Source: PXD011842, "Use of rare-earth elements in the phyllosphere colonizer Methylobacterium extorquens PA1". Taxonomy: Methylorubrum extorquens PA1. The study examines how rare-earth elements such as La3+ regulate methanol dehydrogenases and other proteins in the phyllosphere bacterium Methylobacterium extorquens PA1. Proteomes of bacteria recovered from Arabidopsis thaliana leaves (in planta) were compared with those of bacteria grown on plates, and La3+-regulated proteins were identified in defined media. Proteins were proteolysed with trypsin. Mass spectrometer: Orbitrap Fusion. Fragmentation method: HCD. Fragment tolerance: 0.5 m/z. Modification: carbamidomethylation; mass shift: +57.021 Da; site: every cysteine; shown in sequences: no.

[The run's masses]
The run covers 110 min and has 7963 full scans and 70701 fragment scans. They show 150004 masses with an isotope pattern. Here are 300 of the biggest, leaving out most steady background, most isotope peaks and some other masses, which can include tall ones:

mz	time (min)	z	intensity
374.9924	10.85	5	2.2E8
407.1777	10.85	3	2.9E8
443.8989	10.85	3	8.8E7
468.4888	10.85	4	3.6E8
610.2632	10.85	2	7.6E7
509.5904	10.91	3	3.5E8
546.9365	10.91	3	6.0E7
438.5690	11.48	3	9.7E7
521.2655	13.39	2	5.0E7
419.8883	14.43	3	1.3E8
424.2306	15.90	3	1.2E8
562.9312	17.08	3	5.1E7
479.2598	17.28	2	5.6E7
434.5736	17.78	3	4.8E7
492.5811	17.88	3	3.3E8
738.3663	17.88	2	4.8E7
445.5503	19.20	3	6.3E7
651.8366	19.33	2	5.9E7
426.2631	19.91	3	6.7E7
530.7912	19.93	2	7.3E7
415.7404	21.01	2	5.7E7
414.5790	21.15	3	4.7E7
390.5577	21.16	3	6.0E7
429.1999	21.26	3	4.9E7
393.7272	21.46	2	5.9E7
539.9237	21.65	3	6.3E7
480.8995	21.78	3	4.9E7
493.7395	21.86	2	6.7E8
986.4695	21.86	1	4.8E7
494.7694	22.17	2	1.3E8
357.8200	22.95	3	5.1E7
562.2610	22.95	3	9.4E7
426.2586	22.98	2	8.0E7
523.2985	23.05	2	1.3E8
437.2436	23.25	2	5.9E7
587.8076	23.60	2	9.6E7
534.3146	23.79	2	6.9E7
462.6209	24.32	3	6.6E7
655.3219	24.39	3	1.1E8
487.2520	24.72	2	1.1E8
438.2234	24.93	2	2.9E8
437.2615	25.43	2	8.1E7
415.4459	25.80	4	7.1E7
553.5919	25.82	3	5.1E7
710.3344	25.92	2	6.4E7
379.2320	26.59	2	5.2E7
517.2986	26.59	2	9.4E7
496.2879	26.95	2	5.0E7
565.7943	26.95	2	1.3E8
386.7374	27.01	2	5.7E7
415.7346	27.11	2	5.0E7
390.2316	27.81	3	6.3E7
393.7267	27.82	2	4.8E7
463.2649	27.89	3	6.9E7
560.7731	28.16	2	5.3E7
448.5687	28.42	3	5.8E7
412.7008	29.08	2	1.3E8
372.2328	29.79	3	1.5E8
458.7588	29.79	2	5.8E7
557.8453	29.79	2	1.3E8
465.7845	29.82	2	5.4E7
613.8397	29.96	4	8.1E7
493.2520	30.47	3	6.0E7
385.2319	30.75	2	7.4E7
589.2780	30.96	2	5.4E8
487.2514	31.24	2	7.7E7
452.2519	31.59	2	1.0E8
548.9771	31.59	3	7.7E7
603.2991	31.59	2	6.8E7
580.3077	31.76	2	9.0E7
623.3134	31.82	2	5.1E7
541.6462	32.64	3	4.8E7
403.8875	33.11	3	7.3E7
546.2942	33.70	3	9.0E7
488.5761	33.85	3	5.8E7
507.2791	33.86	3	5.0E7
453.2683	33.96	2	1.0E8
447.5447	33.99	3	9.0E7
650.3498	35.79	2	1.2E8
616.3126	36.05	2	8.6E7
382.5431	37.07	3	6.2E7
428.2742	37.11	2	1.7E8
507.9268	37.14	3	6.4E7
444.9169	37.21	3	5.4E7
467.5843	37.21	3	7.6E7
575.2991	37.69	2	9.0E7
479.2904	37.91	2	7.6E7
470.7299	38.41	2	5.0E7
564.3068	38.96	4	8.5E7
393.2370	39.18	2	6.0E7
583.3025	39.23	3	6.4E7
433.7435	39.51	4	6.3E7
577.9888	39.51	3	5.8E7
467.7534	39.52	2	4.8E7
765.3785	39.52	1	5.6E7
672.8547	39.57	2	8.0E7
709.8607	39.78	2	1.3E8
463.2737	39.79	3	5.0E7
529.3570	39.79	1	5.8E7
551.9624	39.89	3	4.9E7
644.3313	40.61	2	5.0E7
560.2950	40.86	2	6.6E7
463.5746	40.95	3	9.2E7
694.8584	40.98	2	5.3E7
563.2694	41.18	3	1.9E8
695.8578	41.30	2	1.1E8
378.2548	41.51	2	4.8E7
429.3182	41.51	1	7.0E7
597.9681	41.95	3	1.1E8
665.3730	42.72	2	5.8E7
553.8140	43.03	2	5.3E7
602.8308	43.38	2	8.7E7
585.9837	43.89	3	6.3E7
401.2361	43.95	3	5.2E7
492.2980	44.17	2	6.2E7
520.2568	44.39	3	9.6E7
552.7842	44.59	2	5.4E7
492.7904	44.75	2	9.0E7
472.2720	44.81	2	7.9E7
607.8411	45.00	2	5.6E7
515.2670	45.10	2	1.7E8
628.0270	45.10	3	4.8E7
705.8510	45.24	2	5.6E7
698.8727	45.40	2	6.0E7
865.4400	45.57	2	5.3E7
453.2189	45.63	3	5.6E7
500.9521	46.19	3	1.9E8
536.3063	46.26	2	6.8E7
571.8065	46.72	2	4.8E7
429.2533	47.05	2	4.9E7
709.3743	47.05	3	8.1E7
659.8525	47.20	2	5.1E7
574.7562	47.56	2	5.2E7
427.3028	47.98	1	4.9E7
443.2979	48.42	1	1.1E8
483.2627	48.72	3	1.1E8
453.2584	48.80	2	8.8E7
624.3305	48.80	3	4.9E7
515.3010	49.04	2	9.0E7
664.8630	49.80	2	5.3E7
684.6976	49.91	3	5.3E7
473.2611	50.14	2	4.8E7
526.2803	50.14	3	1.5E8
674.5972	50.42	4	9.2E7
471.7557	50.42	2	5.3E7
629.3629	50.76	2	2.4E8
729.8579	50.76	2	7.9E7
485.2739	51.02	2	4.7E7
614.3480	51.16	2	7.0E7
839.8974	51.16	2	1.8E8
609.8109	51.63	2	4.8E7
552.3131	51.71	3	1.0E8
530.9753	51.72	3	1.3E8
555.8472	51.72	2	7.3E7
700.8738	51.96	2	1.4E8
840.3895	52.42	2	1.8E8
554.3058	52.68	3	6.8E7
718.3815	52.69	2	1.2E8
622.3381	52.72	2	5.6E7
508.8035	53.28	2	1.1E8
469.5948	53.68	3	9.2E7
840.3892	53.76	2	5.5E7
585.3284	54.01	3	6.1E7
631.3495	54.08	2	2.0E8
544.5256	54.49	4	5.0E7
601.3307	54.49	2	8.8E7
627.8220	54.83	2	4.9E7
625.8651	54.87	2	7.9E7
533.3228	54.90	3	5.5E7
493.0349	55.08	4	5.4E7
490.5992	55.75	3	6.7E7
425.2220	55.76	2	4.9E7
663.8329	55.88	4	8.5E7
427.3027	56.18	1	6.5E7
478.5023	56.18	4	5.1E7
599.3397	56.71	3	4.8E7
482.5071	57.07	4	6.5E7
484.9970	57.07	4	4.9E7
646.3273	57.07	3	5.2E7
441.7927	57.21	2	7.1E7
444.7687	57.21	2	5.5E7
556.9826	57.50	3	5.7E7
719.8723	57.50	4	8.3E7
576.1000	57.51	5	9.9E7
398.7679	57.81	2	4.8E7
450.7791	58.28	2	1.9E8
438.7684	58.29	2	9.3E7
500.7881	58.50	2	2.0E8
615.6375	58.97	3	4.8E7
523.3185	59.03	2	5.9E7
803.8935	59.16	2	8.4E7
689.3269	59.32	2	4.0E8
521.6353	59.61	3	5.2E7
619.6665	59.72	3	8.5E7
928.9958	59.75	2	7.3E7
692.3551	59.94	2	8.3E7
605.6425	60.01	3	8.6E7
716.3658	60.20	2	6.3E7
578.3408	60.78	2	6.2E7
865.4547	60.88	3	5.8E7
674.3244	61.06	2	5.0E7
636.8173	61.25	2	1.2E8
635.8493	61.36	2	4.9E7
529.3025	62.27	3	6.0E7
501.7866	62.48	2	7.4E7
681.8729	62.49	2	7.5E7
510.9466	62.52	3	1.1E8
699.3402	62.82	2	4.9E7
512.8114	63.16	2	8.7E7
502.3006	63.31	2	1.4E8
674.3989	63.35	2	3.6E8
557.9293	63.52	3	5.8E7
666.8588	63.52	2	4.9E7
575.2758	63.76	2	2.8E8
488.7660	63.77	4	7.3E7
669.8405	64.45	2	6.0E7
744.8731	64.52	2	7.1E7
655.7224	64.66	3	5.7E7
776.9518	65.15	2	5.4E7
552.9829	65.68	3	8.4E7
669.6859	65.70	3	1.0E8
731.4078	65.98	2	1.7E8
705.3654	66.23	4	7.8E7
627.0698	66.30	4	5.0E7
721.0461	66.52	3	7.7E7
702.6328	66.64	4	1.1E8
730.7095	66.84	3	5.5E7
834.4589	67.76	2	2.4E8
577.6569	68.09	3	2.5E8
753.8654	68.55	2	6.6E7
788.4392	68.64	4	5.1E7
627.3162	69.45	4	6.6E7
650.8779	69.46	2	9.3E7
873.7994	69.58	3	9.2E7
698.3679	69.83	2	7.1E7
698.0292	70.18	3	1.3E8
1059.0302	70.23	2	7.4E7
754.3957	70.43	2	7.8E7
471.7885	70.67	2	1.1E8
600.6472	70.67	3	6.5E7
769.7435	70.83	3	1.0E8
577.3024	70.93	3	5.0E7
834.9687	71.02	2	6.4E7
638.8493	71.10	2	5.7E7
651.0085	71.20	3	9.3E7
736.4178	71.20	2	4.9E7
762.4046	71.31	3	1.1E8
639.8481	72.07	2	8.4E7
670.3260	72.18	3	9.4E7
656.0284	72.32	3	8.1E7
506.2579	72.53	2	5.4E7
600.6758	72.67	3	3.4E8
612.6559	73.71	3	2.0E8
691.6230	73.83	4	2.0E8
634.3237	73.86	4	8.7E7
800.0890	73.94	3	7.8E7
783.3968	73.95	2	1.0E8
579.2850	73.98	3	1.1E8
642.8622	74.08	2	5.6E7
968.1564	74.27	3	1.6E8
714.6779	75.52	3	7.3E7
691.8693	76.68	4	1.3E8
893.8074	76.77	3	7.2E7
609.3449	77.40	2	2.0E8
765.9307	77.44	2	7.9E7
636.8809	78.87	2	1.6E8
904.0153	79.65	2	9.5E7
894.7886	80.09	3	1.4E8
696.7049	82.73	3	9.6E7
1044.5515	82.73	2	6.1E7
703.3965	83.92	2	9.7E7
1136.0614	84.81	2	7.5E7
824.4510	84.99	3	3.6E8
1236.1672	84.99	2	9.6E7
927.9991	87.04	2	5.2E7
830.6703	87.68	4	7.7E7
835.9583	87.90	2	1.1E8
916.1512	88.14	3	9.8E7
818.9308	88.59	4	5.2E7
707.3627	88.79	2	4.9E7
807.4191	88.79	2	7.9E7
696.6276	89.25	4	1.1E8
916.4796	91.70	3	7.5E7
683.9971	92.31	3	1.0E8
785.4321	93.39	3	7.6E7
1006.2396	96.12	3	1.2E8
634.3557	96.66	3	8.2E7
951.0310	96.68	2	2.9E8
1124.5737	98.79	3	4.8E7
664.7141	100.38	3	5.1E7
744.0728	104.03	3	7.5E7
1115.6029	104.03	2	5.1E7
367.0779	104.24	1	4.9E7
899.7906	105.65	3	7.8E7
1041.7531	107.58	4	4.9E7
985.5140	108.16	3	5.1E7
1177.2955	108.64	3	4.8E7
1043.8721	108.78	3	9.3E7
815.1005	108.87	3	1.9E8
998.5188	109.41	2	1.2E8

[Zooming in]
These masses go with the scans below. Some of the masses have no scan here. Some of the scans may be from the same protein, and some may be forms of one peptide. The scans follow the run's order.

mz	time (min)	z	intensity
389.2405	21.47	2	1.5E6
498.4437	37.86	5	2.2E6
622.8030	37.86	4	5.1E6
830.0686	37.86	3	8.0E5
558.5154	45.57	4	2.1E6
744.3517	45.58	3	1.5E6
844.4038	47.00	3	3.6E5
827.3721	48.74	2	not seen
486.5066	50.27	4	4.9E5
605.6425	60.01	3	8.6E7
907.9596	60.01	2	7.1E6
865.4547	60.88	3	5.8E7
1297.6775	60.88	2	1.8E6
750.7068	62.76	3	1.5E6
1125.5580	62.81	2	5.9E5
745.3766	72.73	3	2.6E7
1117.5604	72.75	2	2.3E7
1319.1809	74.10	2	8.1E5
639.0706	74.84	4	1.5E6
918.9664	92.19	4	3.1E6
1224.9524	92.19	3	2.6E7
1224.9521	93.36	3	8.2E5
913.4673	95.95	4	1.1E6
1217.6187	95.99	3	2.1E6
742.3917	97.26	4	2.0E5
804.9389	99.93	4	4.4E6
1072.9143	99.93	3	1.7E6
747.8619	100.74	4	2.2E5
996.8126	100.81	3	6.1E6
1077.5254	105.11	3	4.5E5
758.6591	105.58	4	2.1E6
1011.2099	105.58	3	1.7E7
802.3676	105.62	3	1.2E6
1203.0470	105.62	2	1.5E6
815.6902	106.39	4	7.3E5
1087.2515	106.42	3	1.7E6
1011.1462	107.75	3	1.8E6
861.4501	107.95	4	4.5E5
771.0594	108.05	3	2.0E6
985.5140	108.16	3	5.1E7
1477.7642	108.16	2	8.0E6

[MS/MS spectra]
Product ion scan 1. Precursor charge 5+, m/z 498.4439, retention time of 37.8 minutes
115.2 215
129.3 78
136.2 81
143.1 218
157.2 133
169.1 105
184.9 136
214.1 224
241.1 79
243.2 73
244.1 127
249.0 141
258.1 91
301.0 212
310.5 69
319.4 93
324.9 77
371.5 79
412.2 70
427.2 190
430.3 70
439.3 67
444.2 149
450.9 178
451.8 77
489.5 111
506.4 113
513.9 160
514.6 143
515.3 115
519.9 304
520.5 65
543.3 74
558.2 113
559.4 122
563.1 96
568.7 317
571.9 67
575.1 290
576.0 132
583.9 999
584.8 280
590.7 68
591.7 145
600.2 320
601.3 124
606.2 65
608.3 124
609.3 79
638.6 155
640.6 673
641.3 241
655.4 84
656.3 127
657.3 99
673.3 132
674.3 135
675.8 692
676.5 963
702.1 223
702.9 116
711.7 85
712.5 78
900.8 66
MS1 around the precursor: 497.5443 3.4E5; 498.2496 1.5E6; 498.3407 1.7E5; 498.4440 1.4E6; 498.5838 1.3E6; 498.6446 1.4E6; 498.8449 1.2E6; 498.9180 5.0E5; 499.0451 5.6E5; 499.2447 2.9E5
Best match: TREGNDLYHEMIESNVNKNPK
How sure: 0.99
From: ATP synthase subunit beta (atpD, A0A1S1P256, Methylorubrum extorquens)
Peak labels:
600.2	y5
568.7	y14^3
702.1	y12^2
427.2	b4-NH3
450.9	y8^2
444.2	b4
673.3	b6
656.3	b6-NH3
244.1	y2
601.3	y5 13C
608.3	b10^2
559.4	b14^3
558.2	b5
258.1	b2
655.4	b6-H2O
136.2	imm Y
241.1	b2-NH3
571.9	y10^2
606.2	y15^3

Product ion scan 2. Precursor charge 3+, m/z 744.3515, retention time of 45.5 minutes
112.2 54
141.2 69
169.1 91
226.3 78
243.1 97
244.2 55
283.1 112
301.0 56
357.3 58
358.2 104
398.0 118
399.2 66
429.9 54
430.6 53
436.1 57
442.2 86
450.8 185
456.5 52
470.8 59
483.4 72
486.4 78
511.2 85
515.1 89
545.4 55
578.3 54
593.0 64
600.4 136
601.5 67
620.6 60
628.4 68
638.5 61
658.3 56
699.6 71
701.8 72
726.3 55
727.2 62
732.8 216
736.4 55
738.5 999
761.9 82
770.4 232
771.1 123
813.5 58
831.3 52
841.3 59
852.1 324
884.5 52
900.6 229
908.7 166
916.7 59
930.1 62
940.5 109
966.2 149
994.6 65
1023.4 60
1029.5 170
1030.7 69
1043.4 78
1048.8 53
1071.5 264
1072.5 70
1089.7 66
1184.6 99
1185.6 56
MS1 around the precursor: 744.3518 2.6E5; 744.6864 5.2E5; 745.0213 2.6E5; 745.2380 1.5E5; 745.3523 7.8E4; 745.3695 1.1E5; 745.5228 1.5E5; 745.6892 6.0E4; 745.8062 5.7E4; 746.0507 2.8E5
Best match: EGNDLYHEMIESNVNKNPK
How sure: 0.99
From: ATP synthase subunit beta (atpD, A0A1S1P256, Methylorubrum extorquens)
Peak labels:
738.5	precursor-H2O^3
852.1	y14^2
1071.5	b9-H2O
770.4	y13^2
900.6	y8
450.8	y8^2
1029.5	y9
908.7	y15^2
966.2	y16^2
600.4	y5
283.1	b3-H2O
940.5	b8-H2O
358.2	y3
1184.6	b10-H2O
169.1	b2-H2O
515.1	y9^2
511.2	b5-H2O
486.4	y4
226.3	y2-H2O
699.6	y6
1030.7	y9 13C
601.5	y5 13C
994.6	b17^2
813.5	y7
1185.6	b10-H2O 13C
545.4	b9^2

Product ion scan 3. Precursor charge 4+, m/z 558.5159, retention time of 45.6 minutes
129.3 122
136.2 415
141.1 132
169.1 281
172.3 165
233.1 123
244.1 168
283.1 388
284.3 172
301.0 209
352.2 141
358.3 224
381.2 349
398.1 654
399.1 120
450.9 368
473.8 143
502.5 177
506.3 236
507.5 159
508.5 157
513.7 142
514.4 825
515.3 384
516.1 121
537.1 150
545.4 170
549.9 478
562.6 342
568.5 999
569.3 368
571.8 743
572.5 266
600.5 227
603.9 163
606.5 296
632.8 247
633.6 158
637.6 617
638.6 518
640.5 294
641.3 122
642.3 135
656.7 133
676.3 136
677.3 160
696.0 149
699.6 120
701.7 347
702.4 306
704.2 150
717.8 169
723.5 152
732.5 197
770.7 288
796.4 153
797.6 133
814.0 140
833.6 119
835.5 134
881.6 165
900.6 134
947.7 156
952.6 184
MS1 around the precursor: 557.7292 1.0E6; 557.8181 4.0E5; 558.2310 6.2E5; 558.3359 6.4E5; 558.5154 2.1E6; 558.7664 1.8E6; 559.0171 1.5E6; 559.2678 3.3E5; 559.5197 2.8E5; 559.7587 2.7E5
Same neutral mass as scan 2, in a different charge state and at about the same time. Recurring here: scan 2's b9^2, y3, y8, y8^2 and y13^2.
Best match: EGNDLYHEMIESNVNKNPK
How sure: 0.99
From: ATP synthase subunit beta (atpD, A0A1S1P256, Methylorubrum extorquens)
Peak labels:
568.5	y14^3
571.8	y10^2
398.1	b4-H2O
637.6	y11^2
136.2	imm Y
283.1	b3-H2O
450.9	y8^2
701.7	y18^3 or y12^2
770.7	y13^2
169.1	b2-H2O
358.3	y3
301.0	b3
545.4	b9^2
244.1	y2
796.4	y7-NH3
900.6	y8
399.1	b4-H2O 13C

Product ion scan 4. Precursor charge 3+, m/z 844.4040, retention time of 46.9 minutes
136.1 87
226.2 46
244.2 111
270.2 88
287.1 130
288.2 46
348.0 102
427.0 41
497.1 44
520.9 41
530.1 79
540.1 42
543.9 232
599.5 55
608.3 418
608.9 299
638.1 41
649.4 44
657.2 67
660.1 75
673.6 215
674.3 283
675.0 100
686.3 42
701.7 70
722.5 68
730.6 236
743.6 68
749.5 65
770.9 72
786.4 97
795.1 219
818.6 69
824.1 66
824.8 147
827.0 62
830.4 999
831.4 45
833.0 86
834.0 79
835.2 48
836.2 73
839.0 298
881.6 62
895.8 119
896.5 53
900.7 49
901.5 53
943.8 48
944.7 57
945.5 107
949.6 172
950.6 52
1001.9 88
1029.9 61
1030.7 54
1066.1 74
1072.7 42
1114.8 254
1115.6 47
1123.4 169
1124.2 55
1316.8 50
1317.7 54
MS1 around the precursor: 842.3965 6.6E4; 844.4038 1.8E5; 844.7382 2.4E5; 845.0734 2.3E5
Best match: no confident match

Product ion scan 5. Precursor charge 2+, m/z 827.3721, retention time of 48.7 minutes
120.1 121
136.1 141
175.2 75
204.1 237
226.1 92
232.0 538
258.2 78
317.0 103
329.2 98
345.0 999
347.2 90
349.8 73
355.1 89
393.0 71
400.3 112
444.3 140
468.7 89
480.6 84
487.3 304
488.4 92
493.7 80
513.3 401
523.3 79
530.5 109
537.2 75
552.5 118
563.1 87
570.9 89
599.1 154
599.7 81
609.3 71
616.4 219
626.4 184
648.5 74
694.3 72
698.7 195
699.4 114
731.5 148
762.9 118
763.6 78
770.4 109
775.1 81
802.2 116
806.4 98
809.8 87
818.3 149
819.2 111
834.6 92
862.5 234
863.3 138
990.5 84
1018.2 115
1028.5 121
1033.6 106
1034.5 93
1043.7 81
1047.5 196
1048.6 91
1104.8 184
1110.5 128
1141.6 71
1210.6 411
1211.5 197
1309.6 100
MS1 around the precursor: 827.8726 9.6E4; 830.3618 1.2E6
Best match: CALVYGQMN(deam)ESPGAR
How sure: 0.99
From: ATP synthase subunit beta (atpD, A0A1S1P256, Methylorubrum extorquens)
Peak labels:
345.0	b3
232.0	b2
1210.6	y11
487.3	y5
204.1	a2
862.5	y8
616.4	y6
1211.5	y11 13C
1047.5	y10
818.3	precursor-H2O^2
731.5	y7
136.1	imm Y
444.3	b4
863.3	y8 13C
400.3	y4
1309.6	y12
488.4	y5 13C
1048.6	y10 13C
990.5	y9
175.2	y1

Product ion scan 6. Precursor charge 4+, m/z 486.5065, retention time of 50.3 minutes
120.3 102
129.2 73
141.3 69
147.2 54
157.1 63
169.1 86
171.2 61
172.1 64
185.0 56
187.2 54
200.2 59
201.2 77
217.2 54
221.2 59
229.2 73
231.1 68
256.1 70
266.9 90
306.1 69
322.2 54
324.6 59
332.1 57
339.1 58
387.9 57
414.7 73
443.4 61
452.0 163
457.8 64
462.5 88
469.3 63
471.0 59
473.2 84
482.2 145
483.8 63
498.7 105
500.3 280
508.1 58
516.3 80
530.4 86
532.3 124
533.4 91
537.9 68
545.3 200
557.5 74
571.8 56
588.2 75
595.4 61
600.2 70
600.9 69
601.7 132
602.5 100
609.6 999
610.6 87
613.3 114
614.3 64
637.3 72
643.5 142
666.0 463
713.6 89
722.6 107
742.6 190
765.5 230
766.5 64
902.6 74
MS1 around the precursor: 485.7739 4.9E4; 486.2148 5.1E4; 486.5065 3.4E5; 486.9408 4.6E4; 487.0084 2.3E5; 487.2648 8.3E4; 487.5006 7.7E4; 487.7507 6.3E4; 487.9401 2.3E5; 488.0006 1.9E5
Best match: MLSPAILGEEHYEVARK
How sure: 0.99
From: ATP synthase subunit beta (atpD, A0A1S1P256, Methylorubrum extorquens)
Peak labels:
609.6	y10^2
666.0	y11^2
500.3	b5
765.5	y6
452.0	y7^2
613.3	b6
722.6	y12^2
713.6	y12-H2O^2
473.2	y4
516.3	y8^2
902.6	y7
766.5	y6 13C
595.4	b6-H2O
332.1	b3
217.2	a2
147.2	y1

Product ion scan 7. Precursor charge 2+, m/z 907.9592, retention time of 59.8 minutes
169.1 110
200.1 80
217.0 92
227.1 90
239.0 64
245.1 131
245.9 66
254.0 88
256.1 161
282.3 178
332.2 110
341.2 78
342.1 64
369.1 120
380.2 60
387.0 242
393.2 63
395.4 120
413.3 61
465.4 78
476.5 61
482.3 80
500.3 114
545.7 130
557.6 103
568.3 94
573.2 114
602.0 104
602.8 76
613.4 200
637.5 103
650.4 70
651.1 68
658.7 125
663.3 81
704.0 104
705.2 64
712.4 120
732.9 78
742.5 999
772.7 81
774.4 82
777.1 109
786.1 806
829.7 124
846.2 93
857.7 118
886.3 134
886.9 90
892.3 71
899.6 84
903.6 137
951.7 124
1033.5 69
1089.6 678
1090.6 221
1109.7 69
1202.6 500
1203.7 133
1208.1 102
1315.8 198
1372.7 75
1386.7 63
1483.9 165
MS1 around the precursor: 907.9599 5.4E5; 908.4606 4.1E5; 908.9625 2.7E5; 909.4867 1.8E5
Compared with scan 6, the neutral mass is about 128.09 Da lighter. Shared peaks include that scan's b3, b5 and b6. Moved by the same mass, divided by the ion's charge: that scan's y6 to 637.5 (y5 here), y7 to 774.4 (y6 here), y10^2 to 545.7 (y9^2 here), y11^2 to 602.0 (y10^2 here), y12^2 to 658.7 (y11^2 here).
Best match: MLSPAILGEEHYEVAR
How sure: 0.99
From: ATP synthase subunit beta (atpD, A0A1S1P256, Methylorubrum extorquens)
Peak labels:
742.5	y13^2
786.1	y14^2
1089.6	y9
1202.6	y10
1090.6	y9 13C
613.4	b6
1315.8	y11
1483.9	y13
903.6	y7
1203.7	y10 13C
245.1	b2
545.7	y9^2
658.7	y11^2
500.3	b5
332.2	b3
602.0	y10^2
637.5	y5
227.1	b2-H2O
774.4	y6
482.3	b5-H2O
1386.7	y12

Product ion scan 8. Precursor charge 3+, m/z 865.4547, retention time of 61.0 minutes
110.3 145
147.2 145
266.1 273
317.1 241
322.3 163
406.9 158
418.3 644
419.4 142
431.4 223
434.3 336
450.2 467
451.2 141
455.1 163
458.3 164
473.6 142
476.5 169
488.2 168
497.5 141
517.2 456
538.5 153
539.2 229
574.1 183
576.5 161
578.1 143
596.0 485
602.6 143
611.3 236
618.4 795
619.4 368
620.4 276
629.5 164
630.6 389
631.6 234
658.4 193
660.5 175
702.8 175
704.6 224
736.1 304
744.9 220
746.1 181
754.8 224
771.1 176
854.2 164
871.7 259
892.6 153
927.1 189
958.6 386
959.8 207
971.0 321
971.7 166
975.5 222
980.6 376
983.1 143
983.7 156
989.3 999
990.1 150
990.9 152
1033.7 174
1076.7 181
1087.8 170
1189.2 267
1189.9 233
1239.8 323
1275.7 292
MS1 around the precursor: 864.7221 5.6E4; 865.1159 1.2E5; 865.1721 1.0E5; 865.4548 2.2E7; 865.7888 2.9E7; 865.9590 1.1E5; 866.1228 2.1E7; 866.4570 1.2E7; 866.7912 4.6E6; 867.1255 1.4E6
Best match: AIHQPAPPYTDQSTESQILVTGIK
How sure: 0.99
From: ATP synthase subunit beta (atpD, A0A1S1P256, Methylorubrum extorquens)
Peak labels:
989.3	y18^2
618.4	b6
418.3	y4
450.2	b4
517.2	y5
630.6	y6
958.6	y9
619.4	b6 13C
1275.7	y12
871.7	y8
317.1	y3
754.8	b14^2
975.5	b9
959.8	y9 13C
1076.7	b10
660.5	b12^2
702.8	y13^2
1087.8	y10
488.2	b9^2
322.3	b3
406.9	b8^2
147.2	y1
110.3	imm H
983.1	b18^2
419.4	y4 13C
451.2	b4 13C

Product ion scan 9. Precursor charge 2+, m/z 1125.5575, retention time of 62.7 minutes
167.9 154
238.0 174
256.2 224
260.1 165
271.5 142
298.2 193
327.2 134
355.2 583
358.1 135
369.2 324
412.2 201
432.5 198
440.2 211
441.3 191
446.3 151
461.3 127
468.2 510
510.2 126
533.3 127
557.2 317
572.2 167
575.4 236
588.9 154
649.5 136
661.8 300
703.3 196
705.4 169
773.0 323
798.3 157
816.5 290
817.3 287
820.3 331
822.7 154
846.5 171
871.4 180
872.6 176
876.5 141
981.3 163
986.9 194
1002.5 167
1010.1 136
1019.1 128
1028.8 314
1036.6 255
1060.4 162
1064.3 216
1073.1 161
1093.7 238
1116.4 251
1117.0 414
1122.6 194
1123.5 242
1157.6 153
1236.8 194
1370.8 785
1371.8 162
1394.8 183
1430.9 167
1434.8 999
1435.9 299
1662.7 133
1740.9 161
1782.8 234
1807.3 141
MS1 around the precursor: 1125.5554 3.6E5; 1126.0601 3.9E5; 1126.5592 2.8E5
Best match: IPSAVGYQPTLSTDM(ox)GALQER
How sure: 0.90
From: ATP synthase subunit beta (atpD, A0A1S1P256, Methylorubrum extorquens)
Peak labels:
1434.8	y13
468.2	b5
1117.0	precursor-H2O^2
820.3	y7
369.2	b4
773.0	y14-H2O^2
1435.9	y13 13C
816.5	b8
1036.6	y9
1123.5	y10
1782.8	y16
440.2	a5
432.5	y3
1236.8	y11
298.2	b3
1430.9	b14
798.3	b8-H2O

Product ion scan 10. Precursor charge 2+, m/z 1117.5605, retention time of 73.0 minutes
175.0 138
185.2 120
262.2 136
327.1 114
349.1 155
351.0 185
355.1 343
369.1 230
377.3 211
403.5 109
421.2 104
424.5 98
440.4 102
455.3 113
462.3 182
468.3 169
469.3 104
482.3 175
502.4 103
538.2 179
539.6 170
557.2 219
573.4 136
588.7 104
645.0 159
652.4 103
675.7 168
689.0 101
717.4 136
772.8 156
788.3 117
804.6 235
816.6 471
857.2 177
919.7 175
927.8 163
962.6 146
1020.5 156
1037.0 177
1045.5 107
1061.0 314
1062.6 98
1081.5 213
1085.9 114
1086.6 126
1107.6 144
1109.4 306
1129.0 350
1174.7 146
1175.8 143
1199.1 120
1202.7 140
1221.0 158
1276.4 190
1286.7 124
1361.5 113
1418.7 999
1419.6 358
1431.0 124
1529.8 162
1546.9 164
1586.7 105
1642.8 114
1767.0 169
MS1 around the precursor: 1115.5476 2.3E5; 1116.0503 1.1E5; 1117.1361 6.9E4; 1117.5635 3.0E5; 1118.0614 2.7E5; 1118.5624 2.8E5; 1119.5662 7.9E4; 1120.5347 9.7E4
Relative to scan 9, the neutral mass is about 15.99 Da lighter. Recurring here: scan 9's b4, b5, b8 and b14. Moved by the same mass: scan 9's y7 to 804.6, y9 to 1020.5, y10 to 1107.6, y13 to 1418.7, y16 to 1767.0.
Best match: IPSAVGYQPTLSTDMGALQER
How sure: 0.99
From: ATP synthase subunit beta (atpD, A0A1S1P256, Methylorubrum extorquens)
Peak labels:
1418.7	y13
816.6	b8
1419.6	y13 13C
1061.0	y20^2
804.6	y7
369.1	b4
919.7	y8
468.3	b5
1767.0	y16
1546.9	y14
1529.8	y14-NH3
1020.5	y9
1107.6	y10
1202.7	y11-H2O
175.0	y1
1431.0	b14
440.4	a5

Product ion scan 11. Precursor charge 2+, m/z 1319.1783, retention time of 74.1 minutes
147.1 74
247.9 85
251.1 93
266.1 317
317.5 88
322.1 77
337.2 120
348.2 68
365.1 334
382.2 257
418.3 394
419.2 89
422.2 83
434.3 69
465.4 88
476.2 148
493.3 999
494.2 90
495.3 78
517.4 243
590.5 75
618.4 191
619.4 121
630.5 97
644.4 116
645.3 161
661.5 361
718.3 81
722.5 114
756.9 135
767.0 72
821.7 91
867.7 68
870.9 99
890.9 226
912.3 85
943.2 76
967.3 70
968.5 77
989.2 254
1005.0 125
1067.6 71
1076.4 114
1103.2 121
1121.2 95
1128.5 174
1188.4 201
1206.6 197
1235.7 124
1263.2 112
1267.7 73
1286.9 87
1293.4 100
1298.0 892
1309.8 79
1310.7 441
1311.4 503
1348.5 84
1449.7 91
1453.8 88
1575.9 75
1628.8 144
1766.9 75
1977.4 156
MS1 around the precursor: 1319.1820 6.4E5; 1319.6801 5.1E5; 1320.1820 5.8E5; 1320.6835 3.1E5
Best match: (carb)-AIHQPAPPYTDQSTESQILVTGIK
How sure: 0.35
From: ATP synthase subunit beta (atpD, A0A1S1P256, Methylorubrum extorquens), if the peptide is right
Peak labels:
493.3	b4
418.3	y4
661.5	b6
365.1	b3
989.2	y18^2
517.4	y5
1188.4	y11
1206.6	a11
476.2	b4-NH3
337.2	a3
644.4	b6-NH3
630.5	y6
1449.7	b13
494.2	b4 13C
419.2	y4 13C
317.5	y3
465.4	a4
590.5	b5
1766.9	b16
147.1	y1
767.0	b14-H2O^2
348.2	b3-NH3

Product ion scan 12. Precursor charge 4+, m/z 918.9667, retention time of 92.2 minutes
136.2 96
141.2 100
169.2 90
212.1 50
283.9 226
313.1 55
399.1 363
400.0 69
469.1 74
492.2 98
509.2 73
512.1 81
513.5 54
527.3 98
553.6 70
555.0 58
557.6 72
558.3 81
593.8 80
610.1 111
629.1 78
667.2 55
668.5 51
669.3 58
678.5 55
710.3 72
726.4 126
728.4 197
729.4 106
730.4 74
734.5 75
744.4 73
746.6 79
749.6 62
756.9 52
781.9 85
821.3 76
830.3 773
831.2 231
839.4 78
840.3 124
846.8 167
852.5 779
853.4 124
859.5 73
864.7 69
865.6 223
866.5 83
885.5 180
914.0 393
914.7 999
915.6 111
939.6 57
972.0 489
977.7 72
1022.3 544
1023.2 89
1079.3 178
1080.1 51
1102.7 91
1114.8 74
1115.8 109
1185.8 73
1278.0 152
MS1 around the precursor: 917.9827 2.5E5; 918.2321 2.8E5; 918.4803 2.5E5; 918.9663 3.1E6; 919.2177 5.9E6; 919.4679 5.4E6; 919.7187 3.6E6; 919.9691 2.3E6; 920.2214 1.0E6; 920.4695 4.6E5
Best match: GSITSVQAIYVPADDLTDPAPAASFAHLDATTTLSR
How sure: 0.90
From: ATP synthase subunit beta (atpD, A0A1S1P256, Methylorubrum extorquens)
Peak labels:
852.5	y25^3
1022.3	y20^2
914.0	y18^2
865.6	y17^2
885.5	y26^3
1278.0	y25^2
726.4	b8-H2O
610.1	y18^3
527.3	b6-H2O
136.2	imm Y
1102.7	b11-NH3
781.9	y15^2
558.3	y10^2
839.4	b9-H2O
744.4	b8
1185.8	y11
939.6	y27^3
678.5	y6

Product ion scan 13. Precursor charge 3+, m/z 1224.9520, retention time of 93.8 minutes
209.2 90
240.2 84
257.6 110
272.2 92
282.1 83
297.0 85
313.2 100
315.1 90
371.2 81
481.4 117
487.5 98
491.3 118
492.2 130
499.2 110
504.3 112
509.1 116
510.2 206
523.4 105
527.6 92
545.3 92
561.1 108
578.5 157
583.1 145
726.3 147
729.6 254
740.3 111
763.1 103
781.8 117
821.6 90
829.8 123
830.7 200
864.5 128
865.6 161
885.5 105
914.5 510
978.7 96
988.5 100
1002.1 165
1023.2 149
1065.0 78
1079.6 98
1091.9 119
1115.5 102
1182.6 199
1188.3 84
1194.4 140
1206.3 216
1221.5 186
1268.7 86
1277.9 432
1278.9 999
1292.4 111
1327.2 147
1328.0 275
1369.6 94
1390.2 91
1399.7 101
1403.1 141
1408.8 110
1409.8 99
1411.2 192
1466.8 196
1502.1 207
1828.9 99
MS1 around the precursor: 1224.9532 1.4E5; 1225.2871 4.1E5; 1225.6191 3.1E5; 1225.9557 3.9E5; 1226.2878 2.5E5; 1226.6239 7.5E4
Same neutral mass as scan 12, at another charge, but 2 min later. Recurring here: that scan's y17^2, y18^2, y25^2 and y26^3.
Best match: GSITSVQAIYVPADDLTDPAPAASFAHLDATTTLSR
How sure: 0.90
From: ATP synthase subunit beta (atpD, A0A1S1P256, Methylorubrum extorquens)
Peak labels:
914.5	y18^2
1277.9	y25^2
1206.3	y35^3
865.6	y17^2
726.3	b8-H2O
1327.2	y26^2
864.5	y8
1408.8	y27^2
885.5	y26^3
1399.7	y27-H2O^2
1828.9	b18-H2O
545.3	b6
1268.7	y25-H2O^2
240.2	b3-H2O

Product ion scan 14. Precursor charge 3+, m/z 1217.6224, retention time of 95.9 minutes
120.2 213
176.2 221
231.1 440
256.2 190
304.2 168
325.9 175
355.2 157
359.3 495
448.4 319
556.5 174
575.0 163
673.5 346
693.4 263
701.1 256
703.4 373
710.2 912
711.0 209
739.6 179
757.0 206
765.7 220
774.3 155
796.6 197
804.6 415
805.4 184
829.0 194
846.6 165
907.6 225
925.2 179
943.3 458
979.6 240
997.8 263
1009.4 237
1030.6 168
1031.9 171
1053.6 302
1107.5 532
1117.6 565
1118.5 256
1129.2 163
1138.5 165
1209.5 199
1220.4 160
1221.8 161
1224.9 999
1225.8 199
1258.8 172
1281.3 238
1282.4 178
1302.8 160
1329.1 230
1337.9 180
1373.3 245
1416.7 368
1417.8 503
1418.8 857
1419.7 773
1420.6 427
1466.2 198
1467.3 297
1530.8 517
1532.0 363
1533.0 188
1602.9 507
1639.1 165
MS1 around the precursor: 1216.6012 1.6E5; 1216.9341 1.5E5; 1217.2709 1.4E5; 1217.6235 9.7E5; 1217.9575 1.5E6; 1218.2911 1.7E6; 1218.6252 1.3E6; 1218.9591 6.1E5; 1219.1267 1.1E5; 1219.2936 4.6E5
Compared with scan 10, the neutral mass is about 1416.74 Da heavier. The peaks in common include that scan's y7, y10 and y13.
Best match: FTQAGSEVSALLGRIPSAVGYQPTLSTDMGALQER
How sure: 0.90
From: ATP synthase subunit beta (atpD, A0A1S1P256, Methylorubrum extorquens)
Peak labels:
1418.8	y13
1419.7	y13 13C
1117.6	y21^2 or b22^2
1107.5	y10
1417.8	b14
359.3	b3-H2O
943.3	b19^2
231.1	b2-H2O
804.6	y7
703.4	b7-H2O
1416.7	y27^2
673.5	y6
448.4	b4
693.4	a7
907.6	b9
120.2	imm F
1466.2	y28^2
805.4	y7 13C
304.2	y2
774.3	y14^2

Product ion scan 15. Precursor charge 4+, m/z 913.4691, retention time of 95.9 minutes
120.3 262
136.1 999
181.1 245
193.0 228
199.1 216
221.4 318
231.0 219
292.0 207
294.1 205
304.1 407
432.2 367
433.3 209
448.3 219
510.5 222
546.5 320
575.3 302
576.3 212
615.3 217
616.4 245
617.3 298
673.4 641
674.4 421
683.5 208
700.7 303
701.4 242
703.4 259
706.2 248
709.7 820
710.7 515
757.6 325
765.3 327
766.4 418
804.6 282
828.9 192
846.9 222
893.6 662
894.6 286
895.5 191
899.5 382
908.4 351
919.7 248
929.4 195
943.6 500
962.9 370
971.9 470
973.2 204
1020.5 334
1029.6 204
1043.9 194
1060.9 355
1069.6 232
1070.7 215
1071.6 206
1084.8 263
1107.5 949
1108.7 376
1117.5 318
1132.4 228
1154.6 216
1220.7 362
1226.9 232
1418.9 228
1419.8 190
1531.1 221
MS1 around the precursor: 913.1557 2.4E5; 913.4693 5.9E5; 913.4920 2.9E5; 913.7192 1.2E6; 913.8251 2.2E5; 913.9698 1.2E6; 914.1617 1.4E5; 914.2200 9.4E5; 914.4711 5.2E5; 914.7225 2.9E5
The same neutral mass as scan 14, at another charge and at about the same time. Shared peaks include scan 14's b4, y2, y6, y10 and y13.
Best match: FTQAGSEVSALLGRIPSAVGYQPTLSTDMGALQER
How sure: 0.90
From: ATP synthase subunit beta (atpD, A0A1S1P256, Methylorubrum extorquens)
Peak labels:
136.1	imm Y
1107.5	y10
709.7	b14^2 or y13^2
893.6	b18^2
673.4	y6
971.9	b20^2
304.1	y2
1108.7	y10 13C
432.2	y3
1220.7	y11
1060.9	y20^2
1020.5	y9
1117.5	y21^2 or b22^2
616.4	y5
1418.9	y13
231.0	b2-H2O
448.3	b4
1419.8	y13 13C

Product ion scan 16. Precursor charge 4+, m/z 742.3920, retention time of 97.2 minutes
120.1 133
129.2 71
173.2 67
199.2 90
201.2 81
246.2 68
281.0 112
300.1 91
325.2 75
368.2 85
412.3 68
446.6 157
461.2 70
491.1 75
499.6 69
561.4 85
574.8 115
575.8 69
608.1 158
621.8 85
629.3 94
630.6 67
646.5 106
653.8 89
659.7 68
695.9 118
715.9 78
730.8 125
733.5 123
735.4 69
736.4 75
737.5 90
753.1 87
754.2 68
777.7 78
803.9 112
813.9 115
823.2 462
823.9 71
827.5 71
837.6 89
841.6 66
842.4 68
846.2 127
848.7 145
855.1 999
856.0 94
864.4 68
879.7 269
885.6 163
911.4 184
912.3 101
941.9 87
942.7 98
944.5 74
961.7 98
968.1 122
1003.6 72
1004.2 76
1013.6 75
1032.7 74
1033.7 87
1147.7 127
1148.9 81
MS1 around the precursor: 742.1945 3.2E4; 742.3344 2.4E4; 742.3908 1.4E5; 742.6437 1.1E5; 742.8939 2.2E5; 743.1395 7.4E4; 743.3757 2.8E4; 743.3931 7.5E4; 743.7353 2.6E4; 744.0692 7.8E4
Best match: YKSLQDIIAILGM(ox)DELSEEDKLTVAR
How sure: 0.99
From: ATP synthase subunit beta (atpD, A0A1S1P256, Methylorubrum extorquens)
Peak labels:
855.1	y15^2
911.4	y16^2
446.6	y4
848.7	b7
1147.7	y10
968.1	y17^2
803.9	b21^3
961.7	b8
753.1	y13^2
1148.9	y10 13C
1032.7	b9
1003.6	y18^2
735.4	b6
246.2	y2

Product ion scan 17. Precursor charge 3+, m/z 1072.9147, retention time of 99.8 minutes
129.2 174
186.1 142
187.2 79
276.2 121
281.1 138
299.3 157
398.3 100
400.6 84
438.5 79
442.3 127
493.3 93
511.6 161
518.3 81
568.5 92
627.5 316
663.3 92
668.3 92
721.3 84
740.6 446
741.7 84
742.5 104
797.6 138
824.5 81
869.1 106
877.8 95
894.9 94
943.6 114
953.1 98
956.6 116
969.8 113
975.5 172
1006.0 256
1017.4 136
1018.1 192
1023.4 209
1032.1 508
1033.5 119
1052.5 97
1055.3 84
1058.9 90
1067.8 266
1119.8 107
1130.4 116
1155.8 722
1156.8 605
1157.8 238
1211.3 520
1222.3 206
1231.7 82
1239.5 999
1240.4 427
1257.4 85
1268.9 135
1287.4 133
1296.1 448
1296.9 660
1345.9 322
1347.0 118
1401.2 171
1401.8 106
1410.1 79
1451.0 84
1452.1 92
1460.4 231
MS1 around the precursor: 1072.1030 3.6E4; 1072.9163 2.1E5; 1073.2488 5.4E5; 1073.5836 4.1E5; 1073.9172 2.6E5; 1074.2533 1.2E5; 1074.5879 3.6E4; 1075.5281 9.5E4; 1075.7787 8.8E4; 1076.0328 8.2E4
Best match: GKITQVIGPVVDVQFDDHLPEILNALETR
How sure: 0.90
From: ATP synthase subunit beta (atpD, A0A1S1P256, Methylorubrum extorquens)
Peak labels:
1239.5	y22^2
1155.8	y10
1156.8	y10 13C
1296.1	y23^2
740.6	b7
627.5	b6
299.3	b3
186.1	b2
797.6	b8
276.2	y2
741.7	b7 13C
1451.0	y26-H2O^2
518.3	y4

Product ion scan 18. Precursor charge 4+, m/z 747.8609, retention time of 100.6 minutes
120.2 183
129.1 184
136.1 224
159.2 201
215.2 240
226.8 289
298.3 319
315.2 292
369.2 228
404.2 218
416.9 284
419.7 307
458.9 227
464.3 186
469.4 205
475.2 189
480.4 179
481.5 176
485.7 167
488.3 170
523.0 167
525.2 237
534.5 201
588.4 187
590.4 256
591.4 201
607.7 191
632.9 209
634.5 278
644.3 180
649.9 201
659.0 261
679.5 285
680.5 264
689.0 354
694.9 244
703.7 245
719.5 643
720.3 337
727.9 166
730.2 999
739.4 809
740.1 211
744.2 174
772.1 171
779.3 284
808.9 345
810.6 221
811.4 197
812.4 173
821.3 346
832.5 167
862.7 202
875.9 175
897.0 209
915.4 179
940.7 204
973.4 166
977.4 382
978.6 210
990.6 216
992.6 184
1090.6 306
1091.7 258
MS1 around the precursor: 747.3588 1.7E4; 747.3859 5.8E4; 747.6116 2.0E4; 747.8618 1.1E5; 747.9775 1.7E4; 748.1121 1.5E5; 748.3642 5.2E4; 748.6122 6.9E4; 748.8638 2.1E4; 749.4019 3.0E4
Best match: GLVEGKYDDLPEAAFYMVGTIEDAQEK
How sure: 0.90
From: ATP synthase subunit beta (atpD, A0A1S1P256, Methylorubrum extorquens)
Peak labels:
730.2	b14^2
719.5	y6
977.4	b9
720.3	y6 13C
1090.6	b10
416.9	y7^2
659.0	b12^2
1091.7	b10 13C
590.4	y5
136.1	imm Y
404.2	y3
990.6	y9
978.6	b9 13C
862.7	b8
475.2	y4
129.1	y1-H2O
120.2	imm F
915.4	y8-H2O
832.5	y7

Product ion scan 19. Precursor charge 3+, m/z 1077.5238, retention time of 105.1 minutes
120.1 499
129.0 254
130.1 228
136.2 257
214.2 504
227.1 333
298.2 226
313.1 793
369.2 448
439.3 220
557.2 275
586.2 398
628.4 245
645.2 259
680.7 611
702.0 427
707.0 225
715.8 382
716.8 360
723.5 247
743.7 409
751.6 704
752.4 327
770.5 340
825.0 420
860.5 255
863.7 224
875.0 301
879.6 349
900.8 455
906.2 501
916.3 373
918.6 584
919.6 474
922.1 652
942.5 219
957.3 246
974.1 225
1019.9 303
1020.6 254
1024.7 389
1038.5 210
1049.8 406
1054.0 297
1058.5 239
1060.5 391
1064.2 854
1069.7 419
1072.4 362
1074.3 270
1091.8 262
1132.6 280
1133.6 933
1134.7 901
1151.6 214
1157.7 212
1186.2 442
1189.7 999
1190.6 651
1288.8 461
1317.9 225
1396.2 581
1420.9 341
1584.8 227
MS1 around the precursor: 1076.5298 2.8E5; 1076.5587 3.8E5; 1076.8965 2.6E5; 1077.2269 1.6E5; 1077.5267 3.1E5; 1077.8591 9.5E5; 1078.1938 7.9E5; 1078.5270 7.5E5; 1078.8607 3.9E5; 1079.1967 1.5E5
Best match: (carb)-GLVEGKYDDLPEAAFYMVGTIEDAQEKAK
How sure: 0.35
From: ATP synthase subunit beta (atpD, A0A1S1P256, Methylorubrum extorquens), if the peptide is right
Peak labels:
1189.7	y11
1133.6	b10
751.6	b14^2
1190.6	y11 13C
680.7	b12^2
918.6	y8
214.2	b2
120.1	imm F
1288.8	y12
900.8	y16^2
825.0	b15^2
1049.8	y19^2
715.8	b13^2
1132.6	y10
1091.8	b20-H2O^2
645.2	y12^2
136.2	imm Y
1020.6	b9
707.0	b13-H2O^2

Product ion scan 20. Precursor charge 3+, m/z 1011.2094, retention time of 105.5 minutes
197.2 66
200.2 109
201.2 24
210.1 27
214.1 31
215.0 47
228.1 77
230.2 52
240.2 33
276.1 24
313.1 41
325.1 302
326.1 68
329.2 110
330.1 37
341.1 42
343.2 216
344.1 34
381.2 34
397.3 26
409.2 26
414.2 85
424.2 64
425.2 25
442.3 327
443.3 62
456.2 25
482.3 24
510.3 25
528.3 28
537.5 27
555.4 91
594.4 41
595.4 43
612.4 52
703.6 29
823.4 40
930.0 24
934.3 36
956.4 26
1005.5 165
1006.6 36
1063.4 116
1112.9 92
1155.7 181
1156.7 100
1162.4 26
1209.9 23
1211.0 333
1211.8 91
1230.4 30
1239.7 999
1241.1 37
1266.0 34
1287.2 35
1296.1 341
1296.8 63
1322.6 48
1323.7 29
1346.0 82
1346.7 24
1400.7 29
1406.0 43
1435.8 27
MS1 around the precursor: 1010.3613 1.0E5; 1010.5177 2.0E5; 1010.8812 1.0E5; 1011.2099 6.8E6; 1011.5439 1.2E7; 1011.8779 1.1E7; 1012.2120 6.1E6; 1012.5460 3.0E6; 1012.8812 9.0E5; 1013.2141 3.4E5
Against scan 17, the neutral mass is about 185.12 Da lighter. The peaks in common include scan 17's y2, y10 and y23^2. Moved by the same mass: scan 17's b6 to 442.3 (b4 here), b7 to 555.4 (b5 here), b8 to 612.4 (b6 here).
Best match: ITQVIGPVVDVQFDDHLPEILNALETR
How sure: 0.99
From: ATP synthase subunit beta (atpD, A0A1S1P256, Methylorubrum extorquens)
Peak labels:
1296.1	y23^2
1211.0	y21^2
442.3	b4
343.2	b3
1155.7	y10
1063.4	y18^2
1156.7	y10 13C
1112.9	y19^2
555.4	b5
414.2	a4
197.2	b2-H2O
424.2	b4-H2O
443.3	b4 13C
612.4	b6
595.4	b6-NH3
594.4	b6-H2O
1162.4	y20^2
930.0	b17-H2O^2
276.1	y2

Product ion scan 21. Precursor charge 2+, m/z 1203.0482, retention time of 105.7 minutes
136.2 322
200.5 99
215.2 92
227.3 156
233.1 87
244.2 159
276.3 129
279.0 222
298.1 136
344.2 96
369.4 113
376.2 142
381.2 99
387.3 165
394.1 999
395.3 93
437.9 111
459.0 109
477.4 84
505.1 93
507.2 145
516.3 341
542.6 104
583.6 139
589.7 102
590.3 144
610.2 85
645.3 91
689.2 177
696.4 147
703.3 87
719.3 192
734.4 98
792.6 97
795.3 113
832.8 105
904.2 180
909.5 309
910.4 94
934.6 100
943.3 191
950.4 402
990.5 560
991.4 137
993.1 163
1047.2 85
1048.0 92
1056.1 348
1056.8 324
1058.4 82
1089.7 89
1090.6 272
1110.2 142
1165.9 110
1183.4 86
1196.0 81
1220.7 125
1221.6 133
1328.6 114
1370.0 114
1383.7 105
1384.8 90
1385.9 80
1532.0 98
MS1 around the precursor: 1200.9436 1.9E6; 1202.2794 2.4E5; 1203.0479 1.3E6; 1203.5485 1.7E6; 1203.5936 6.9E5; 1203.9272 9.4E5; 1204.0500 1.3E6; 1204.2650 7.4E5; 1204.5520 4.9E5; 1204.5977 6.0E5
Against scan 18, the neutral mass is about 583.33 Da lighter. Shared peaks include that scan's y5, y6 and y9. Moved by the same mass: scan 18's b8 to 279.0 (b2 here), b9 to 394.1 (b3 here), b10 to 507.2 (b4 here).
Best match: YDDLPEAAFYMVGTIEDAQEK
How sure: 0.99
From: ATP synthase subunit beta (atpD, A0A1S1P256, Methylorubrum extorquens)
Peak labels:
394.1	b3
990.5	y9
950.4	y17^2
279.0	b2
719.3	y6
507.2	b4
590.3	y5
376.2	b3-H2O
991.4	y9 13C
276.3	y2
1383.7	y12
395.3	b3 13C
1384.8	y12 13C
1089.7	y10

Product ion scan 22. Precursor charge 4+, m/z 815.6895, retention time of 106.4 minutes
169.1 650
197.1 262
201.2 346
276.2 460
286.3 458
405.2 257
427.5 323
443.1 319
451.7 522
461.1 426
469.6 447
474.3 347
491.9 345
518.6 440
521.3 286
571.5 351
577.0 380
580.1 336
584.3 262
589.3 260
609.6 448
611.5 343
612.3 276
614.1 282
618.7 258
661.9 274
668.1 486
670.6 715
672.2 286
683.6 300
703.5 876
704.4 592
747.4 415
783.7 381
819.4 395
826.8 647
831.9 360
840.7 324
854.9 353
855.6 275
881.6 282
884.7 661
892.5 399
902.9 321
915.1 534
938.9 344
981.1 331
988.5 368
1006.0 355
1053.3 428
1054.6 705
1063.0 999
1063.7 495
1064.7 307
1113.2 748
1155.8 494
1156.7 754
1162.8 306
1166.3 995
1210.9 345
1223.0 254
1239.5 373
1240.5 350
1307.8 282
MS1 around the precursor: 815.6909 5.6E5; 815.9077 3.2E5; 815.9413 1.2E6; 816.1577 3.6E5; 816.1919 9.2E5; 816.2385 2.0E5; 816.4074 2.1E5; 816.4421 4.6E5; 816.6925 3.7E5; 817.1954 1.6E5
Compared with scan 17, the neutral mass is about 43.01 Da heavier. Shared peaks include scan 17's y2, y4, y10 and y22^2. Shifted by that mass: scan 17's b6 to 670.6, b7 to 783.7, b8 to 840.7.
Best match: (carb)-GKITQVIGPVVDVQFDDHLPEILNALETR
How sure: 0.85
From: ATP synthase subunit beta (atpD, A0A1S1P256, Methylorubrum extorquens)
Peak labels:
1063.0	y18^2
1166.3	b21^2
703.5	y6
670.6	b6
826.8	y22^3
1155.8	y10
276.2	y2
286.3	b5^2
469.6	b9^2
518.6	y4
1053.3	b19^2
783.7	b7
1239.5	y22^2
1006.0	y17^2
571.5	b5
201.2	a2
1210.9	y21^2
840.7	b8
589.3	y5 or y15-H2O^3
405.2	y3
1223.0	b22^2

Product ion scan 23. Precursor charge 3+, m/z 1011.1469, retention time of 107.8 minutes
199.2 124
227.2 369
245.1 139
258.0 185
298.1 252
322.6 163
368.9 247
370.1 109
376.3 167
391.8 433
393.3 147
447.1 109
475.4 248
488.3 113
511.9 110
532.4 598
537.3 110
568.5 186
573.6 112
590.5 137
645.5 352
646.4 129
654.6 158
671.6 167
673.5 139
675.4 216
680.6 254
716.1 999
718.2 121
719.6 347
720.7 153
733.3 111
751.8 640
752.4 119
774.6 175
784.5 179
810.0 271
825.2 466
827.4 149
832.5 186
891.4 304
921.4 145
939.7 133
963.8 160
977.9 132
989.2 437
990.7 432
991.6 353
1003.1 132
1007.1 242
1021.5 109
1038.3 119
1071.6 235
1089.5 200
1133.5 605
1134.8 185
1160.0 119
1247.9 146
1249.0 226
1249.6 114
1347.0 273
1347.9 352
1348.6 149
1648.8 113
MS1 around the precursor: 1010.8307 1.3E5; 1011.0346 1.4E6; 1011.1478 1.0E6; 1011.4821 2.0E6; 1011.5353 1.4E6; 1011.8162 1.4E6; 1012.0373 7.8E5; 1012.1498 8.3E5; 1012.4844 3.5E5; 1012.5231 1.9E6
Best match: no confident match

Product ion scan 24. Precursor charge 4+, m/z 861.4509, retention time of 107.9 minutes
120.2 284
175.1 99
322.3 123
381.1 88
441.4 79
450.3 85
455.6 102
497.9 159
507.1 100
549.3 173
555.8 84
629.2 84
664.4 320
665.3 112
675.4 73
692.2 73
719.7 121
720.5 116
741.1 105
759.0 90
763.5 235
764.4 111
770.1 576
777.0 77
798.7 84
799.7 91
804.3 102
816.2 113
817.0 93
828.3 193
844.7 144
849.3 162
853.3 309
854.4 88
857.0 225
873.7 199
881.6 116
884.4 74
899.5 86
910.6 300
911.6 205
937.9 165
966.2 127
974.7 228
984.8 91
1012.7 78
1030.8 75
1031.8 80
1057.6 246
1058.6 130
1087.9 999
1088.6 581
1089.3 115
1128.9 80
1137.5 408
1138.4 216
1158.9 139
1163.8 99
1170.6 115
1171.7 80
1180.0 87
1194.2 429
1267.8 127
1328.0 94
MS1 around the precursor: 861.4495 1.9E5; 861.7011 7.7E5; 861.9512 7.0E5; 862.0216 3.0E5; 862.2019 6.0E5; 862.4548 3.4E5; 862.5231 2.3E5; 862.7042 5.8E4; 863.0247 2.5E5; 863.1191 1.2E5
Best match: SRVALTGLTIAEDFRDQGQDVLFFVDNIFR
How sure: 0.99
From: ATP synthase subunit beta (atpD, A0A1S1P256, Methylorubrum extorquens)
Peak labels:
1087.9	b20^2
1137.5	b21^2
664.4	y5
910.6	y7
120.2	imm F
1057.6	y8
763.5	y6
857.0	precursor-H2O^4
911.6	y7 13C
873.7	b16^2
549.3	y4
937.9	b17^2
966.2	b18^2
322.3	y2
881.6	b9-H2O
1170.6	y9
816.2	b15^2
665.3	y5 13C
764.4	y6 13C
507.1	b10^2
175.1	y1
899.5	b9
450.3	b9^2
798.7	b8
1171.7	y9 13C
441.4	b9-H2O^2
1012.7	b10

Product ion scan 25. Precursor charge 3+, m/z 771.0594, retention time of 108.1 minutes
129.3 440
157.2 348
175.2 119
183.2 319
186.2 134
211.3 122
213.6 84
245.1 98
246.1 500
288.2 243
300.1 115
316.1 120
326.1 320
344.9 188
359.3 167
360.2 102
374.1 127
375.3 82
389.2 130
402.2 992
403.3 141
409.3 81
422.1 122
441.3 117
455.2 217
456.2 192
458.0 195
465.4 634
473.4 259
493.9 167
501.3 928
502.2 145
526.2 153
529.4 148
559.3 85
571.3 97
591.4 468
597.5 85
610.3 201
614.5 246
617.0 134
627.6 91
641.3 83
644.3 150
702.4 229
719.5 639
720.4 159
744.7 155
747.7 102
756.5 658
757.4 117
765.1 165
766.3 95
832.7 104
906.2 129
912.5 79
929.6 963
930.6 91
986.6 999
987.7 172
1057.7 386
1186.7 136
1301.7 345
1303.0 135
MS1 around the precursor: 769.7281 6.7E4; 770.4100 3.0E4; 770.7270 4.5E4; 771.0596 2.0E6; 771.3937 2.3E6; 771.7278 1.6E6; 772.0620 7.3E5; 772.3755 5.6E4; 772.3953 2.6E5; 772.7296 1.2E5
Best match: (carb)-IMNVIGEPIDEAGPIQSDTLR
How sure: 0.75
From: ATP synthase subunit beta (atpD, A0A1S1P256, Methylorubrum extorquens), if the peptide is right
Peak labels:
986.6	y9
402.2	b3
929.6	y8
501.3	b4
756.5	y14^2
719.5	y6
465.4	y8^2
591.4	y5
129.3	a1
1057.7	y10
157.2	b1
1301.7	y12
473.4	a4
614.5	b5
288.2	b2 or y2
987.7	y9 13C
493.9	y9^2
765.1	precursor-H2O^3
720.4	y6 13C
529.4	y10^2
502.2	b4 13C
403.3	b3 13C
1186.7	y11
389.2	y3
906.2	y17^2
175.2	y1
930.6	y8 13C
597.5	b5-NH3
912.5	y8-NH3

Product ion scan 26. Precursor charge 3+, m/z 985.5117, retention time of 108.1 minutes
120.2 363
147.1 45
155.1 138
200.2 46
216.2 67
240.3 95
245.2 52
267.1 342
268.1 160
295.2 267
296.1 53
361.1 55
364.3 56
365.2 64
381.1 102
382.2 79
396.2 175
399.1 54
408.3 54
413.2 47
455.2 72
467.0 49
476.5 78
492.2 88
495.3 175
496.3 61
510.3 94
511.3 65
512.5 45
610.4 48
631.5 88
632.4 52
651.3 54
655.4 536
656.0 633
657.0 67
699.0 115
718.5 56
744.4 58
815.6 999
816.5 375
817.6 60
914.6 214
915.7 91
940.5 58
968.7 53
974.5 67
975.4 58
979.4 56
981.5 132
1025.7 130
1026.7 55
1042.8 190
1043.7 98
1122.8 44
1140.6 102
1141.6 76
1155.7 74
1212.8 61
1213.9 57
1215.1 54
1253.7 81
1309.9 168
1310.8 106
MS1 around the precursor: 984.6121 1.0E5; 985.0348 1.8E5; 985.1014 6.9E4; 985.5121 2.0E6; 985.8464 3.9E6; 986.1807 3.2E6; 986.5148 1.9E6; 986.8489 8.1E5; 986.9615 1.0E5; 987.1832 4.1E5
Best match: FFSQPFSVAEIFTGSPGIQVPLEDTIK
How sure: 0.99
From: ATP synthase subunit beta (atpD, A0A1S1P256, Methylorubrum extorquens)
Peak labels:
815.6	y7
655.4	y12^2
816.5	y7 13C
120.2	imm F
267.1	a2
295.2	b2
914.6	y8
1042.8	y9
1309.9	y12
1025.7	y9-NH3
699.0	y13^2
1310.8	y12 13C
1140.6	b10
1043.7	y9 13C
510.3	b4
915.7	y8 13C
492.2	b4-H2O
1253.7	b11
476.5	y4
1141.6	b10 13C
1155.7	y10
1212.8	y11
940.5	b8
1213.9	y11 13C
364.3	b3-H2O
718.5	y6
1026.7	y9-NH3 13C
408.3	y7^2
147.1	y1

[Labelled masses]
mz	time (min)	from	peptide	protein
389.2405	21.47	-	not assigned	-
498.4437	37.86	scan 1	TREGNDLYHEMIESNVNKNPK	atpD
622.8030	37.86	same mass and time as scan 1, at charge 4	TREGNDLYHEMIESNVNKNPK	atpD
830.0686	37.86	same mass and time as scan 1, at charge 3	TREGNDLYHEMIESNVNKNPK	atpD
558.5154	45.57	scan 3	EGNDLYHEMIESNVNKNPK	atpD
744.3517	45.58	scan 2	EGNDLYHEMIESNVNKNPK	atpD
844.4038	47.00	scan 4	not assigned	-
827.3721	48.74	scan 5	CALVYGQMN(deam)ESPGAR	atpD
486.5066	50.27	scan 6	MLSPAILGEEHYEVARK	atpD
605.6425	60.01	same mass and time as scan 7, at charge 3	MLSPAILGEEHYEVAR	atpD
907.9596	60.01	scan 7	MLSPAILGEEHYEVAR	atpD
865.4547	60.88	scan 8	AIHQPAPPYTDQSTESQILVTGIK	atpD
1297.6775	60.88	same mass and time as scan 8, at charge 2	AIHQPAPPYTDQSTESQILVTGIK	atpD
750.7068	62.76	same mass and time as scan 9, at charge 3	IPSAVGYQPTLSTDM(ox)GALQER	atpD
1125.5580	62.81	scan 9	IPSAVGYQPTLSTDM(ox)GALQER	atpD
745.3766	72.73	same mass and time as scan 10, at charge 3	IPSAVGYQPTLSTDMGALQER	atpD
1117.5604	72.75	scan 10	IPSAVGYQPTLSTDMGALQER	atpD
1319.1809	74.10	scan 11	(carb)-AIHQPAPPYTDQSTESQILVTGIK (only a guess)	atpD, if the peptide is right
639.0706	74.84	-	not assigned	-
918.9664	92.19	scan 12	GSITSVQAIYVPADDLTDPAPAASFAHLDATTTLSR	atpD
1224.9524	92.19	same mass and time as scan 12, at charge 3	GSITSVQAIYVPADDLTDPAPAASFAHLDATTTLSR	atpD
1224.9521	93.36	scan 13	GSITSVQAIYVPADDLTDPAPAASFAHLDATTTLSR	atpD
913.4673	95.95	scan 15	FTQAGSEVSALLGRIPSAVGYQPTLSTDMGALQER	atpD
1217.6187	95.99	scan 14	FTQAGSEVSALLGRIPSAVGYQPTLSTDMGALQER	atpD
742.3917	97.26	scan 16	YKSLQDIIAILGM(ox)DELSEEDKLTVAR	atpD
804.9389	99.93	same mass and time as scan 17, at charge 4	GKITQVIGPVVDVQFDDHLPEILNALETR	atpD
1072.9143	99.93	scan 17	GKITQVIGPVVDVQFDDHLPEILNALETR	atpD
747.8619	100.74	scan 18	GLVEGKYDDLPEAAFYMVGTIEDAQEK	atpD
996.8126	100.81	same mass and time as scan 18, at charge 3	GLVEGKYDDLPEAAFYMVGTIEDAQEK	atpD
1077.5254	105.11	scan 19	(carb)-GLVEGKYDDLPEAAFYMVGTIEDAQEKAK (only a guess)	atpD, if the peptide is right
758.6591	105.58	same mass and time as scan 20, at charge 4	ITQVIGPVVDVQFDDHLPEILNALETR	atpD
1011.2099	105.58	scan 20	ITQVIGPVVDVQFDDHLPEILNALETR	atpD
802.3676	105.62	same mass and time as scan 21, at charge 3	YDDLPEAAFYMVGTIEDAQEK	atpD
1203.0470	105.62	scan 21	YDDLPEAAFYMVGTIEDAQEK	atpD
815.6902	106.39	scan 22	(carb)-GKITQVIGPVVDVQFDDHLPEILNALETR	atpD
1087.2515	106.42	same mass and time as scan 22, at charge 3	(carb)-GKITQVIGPVVDVQFDDHLPEILNALETR	atpD
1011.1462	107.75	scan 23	not assigned	-
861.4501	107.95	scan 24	SRVALTGLTIAEDFRDQGQDVLFFVDNIFR	atpD
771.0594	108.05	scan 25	(carb)-IMNVIGEPIDEAGPIQSDTLR (uncertain)	atpD, if the peptide is right
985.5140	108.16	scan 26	FFSQPFSVAEIFTGSPGIQVPLEDTIK	atpD
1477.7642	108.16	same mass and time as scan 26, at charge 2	FFSQPFSVAEIFTGSPGIQVPLEDTIK	atpD

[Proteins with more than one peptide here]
- Scans 1, 2, 3, 5, 6, 7, 8, 9, 10, 12, 13, 14, 15, 16, 17, 18, 20, 21, 22, 24 and 26: 16 peptides of ATP synthase subunit beta (atpD, A0A1S1P256, Methylorubrum extorquens). These scans cover residues 15-43, 119-142, 194-214, 225-304, 311-346, 366-382, 390-415, 422-448 and 452-478 of its 485 residues. Scans 11, 19 and 25 may belong here too.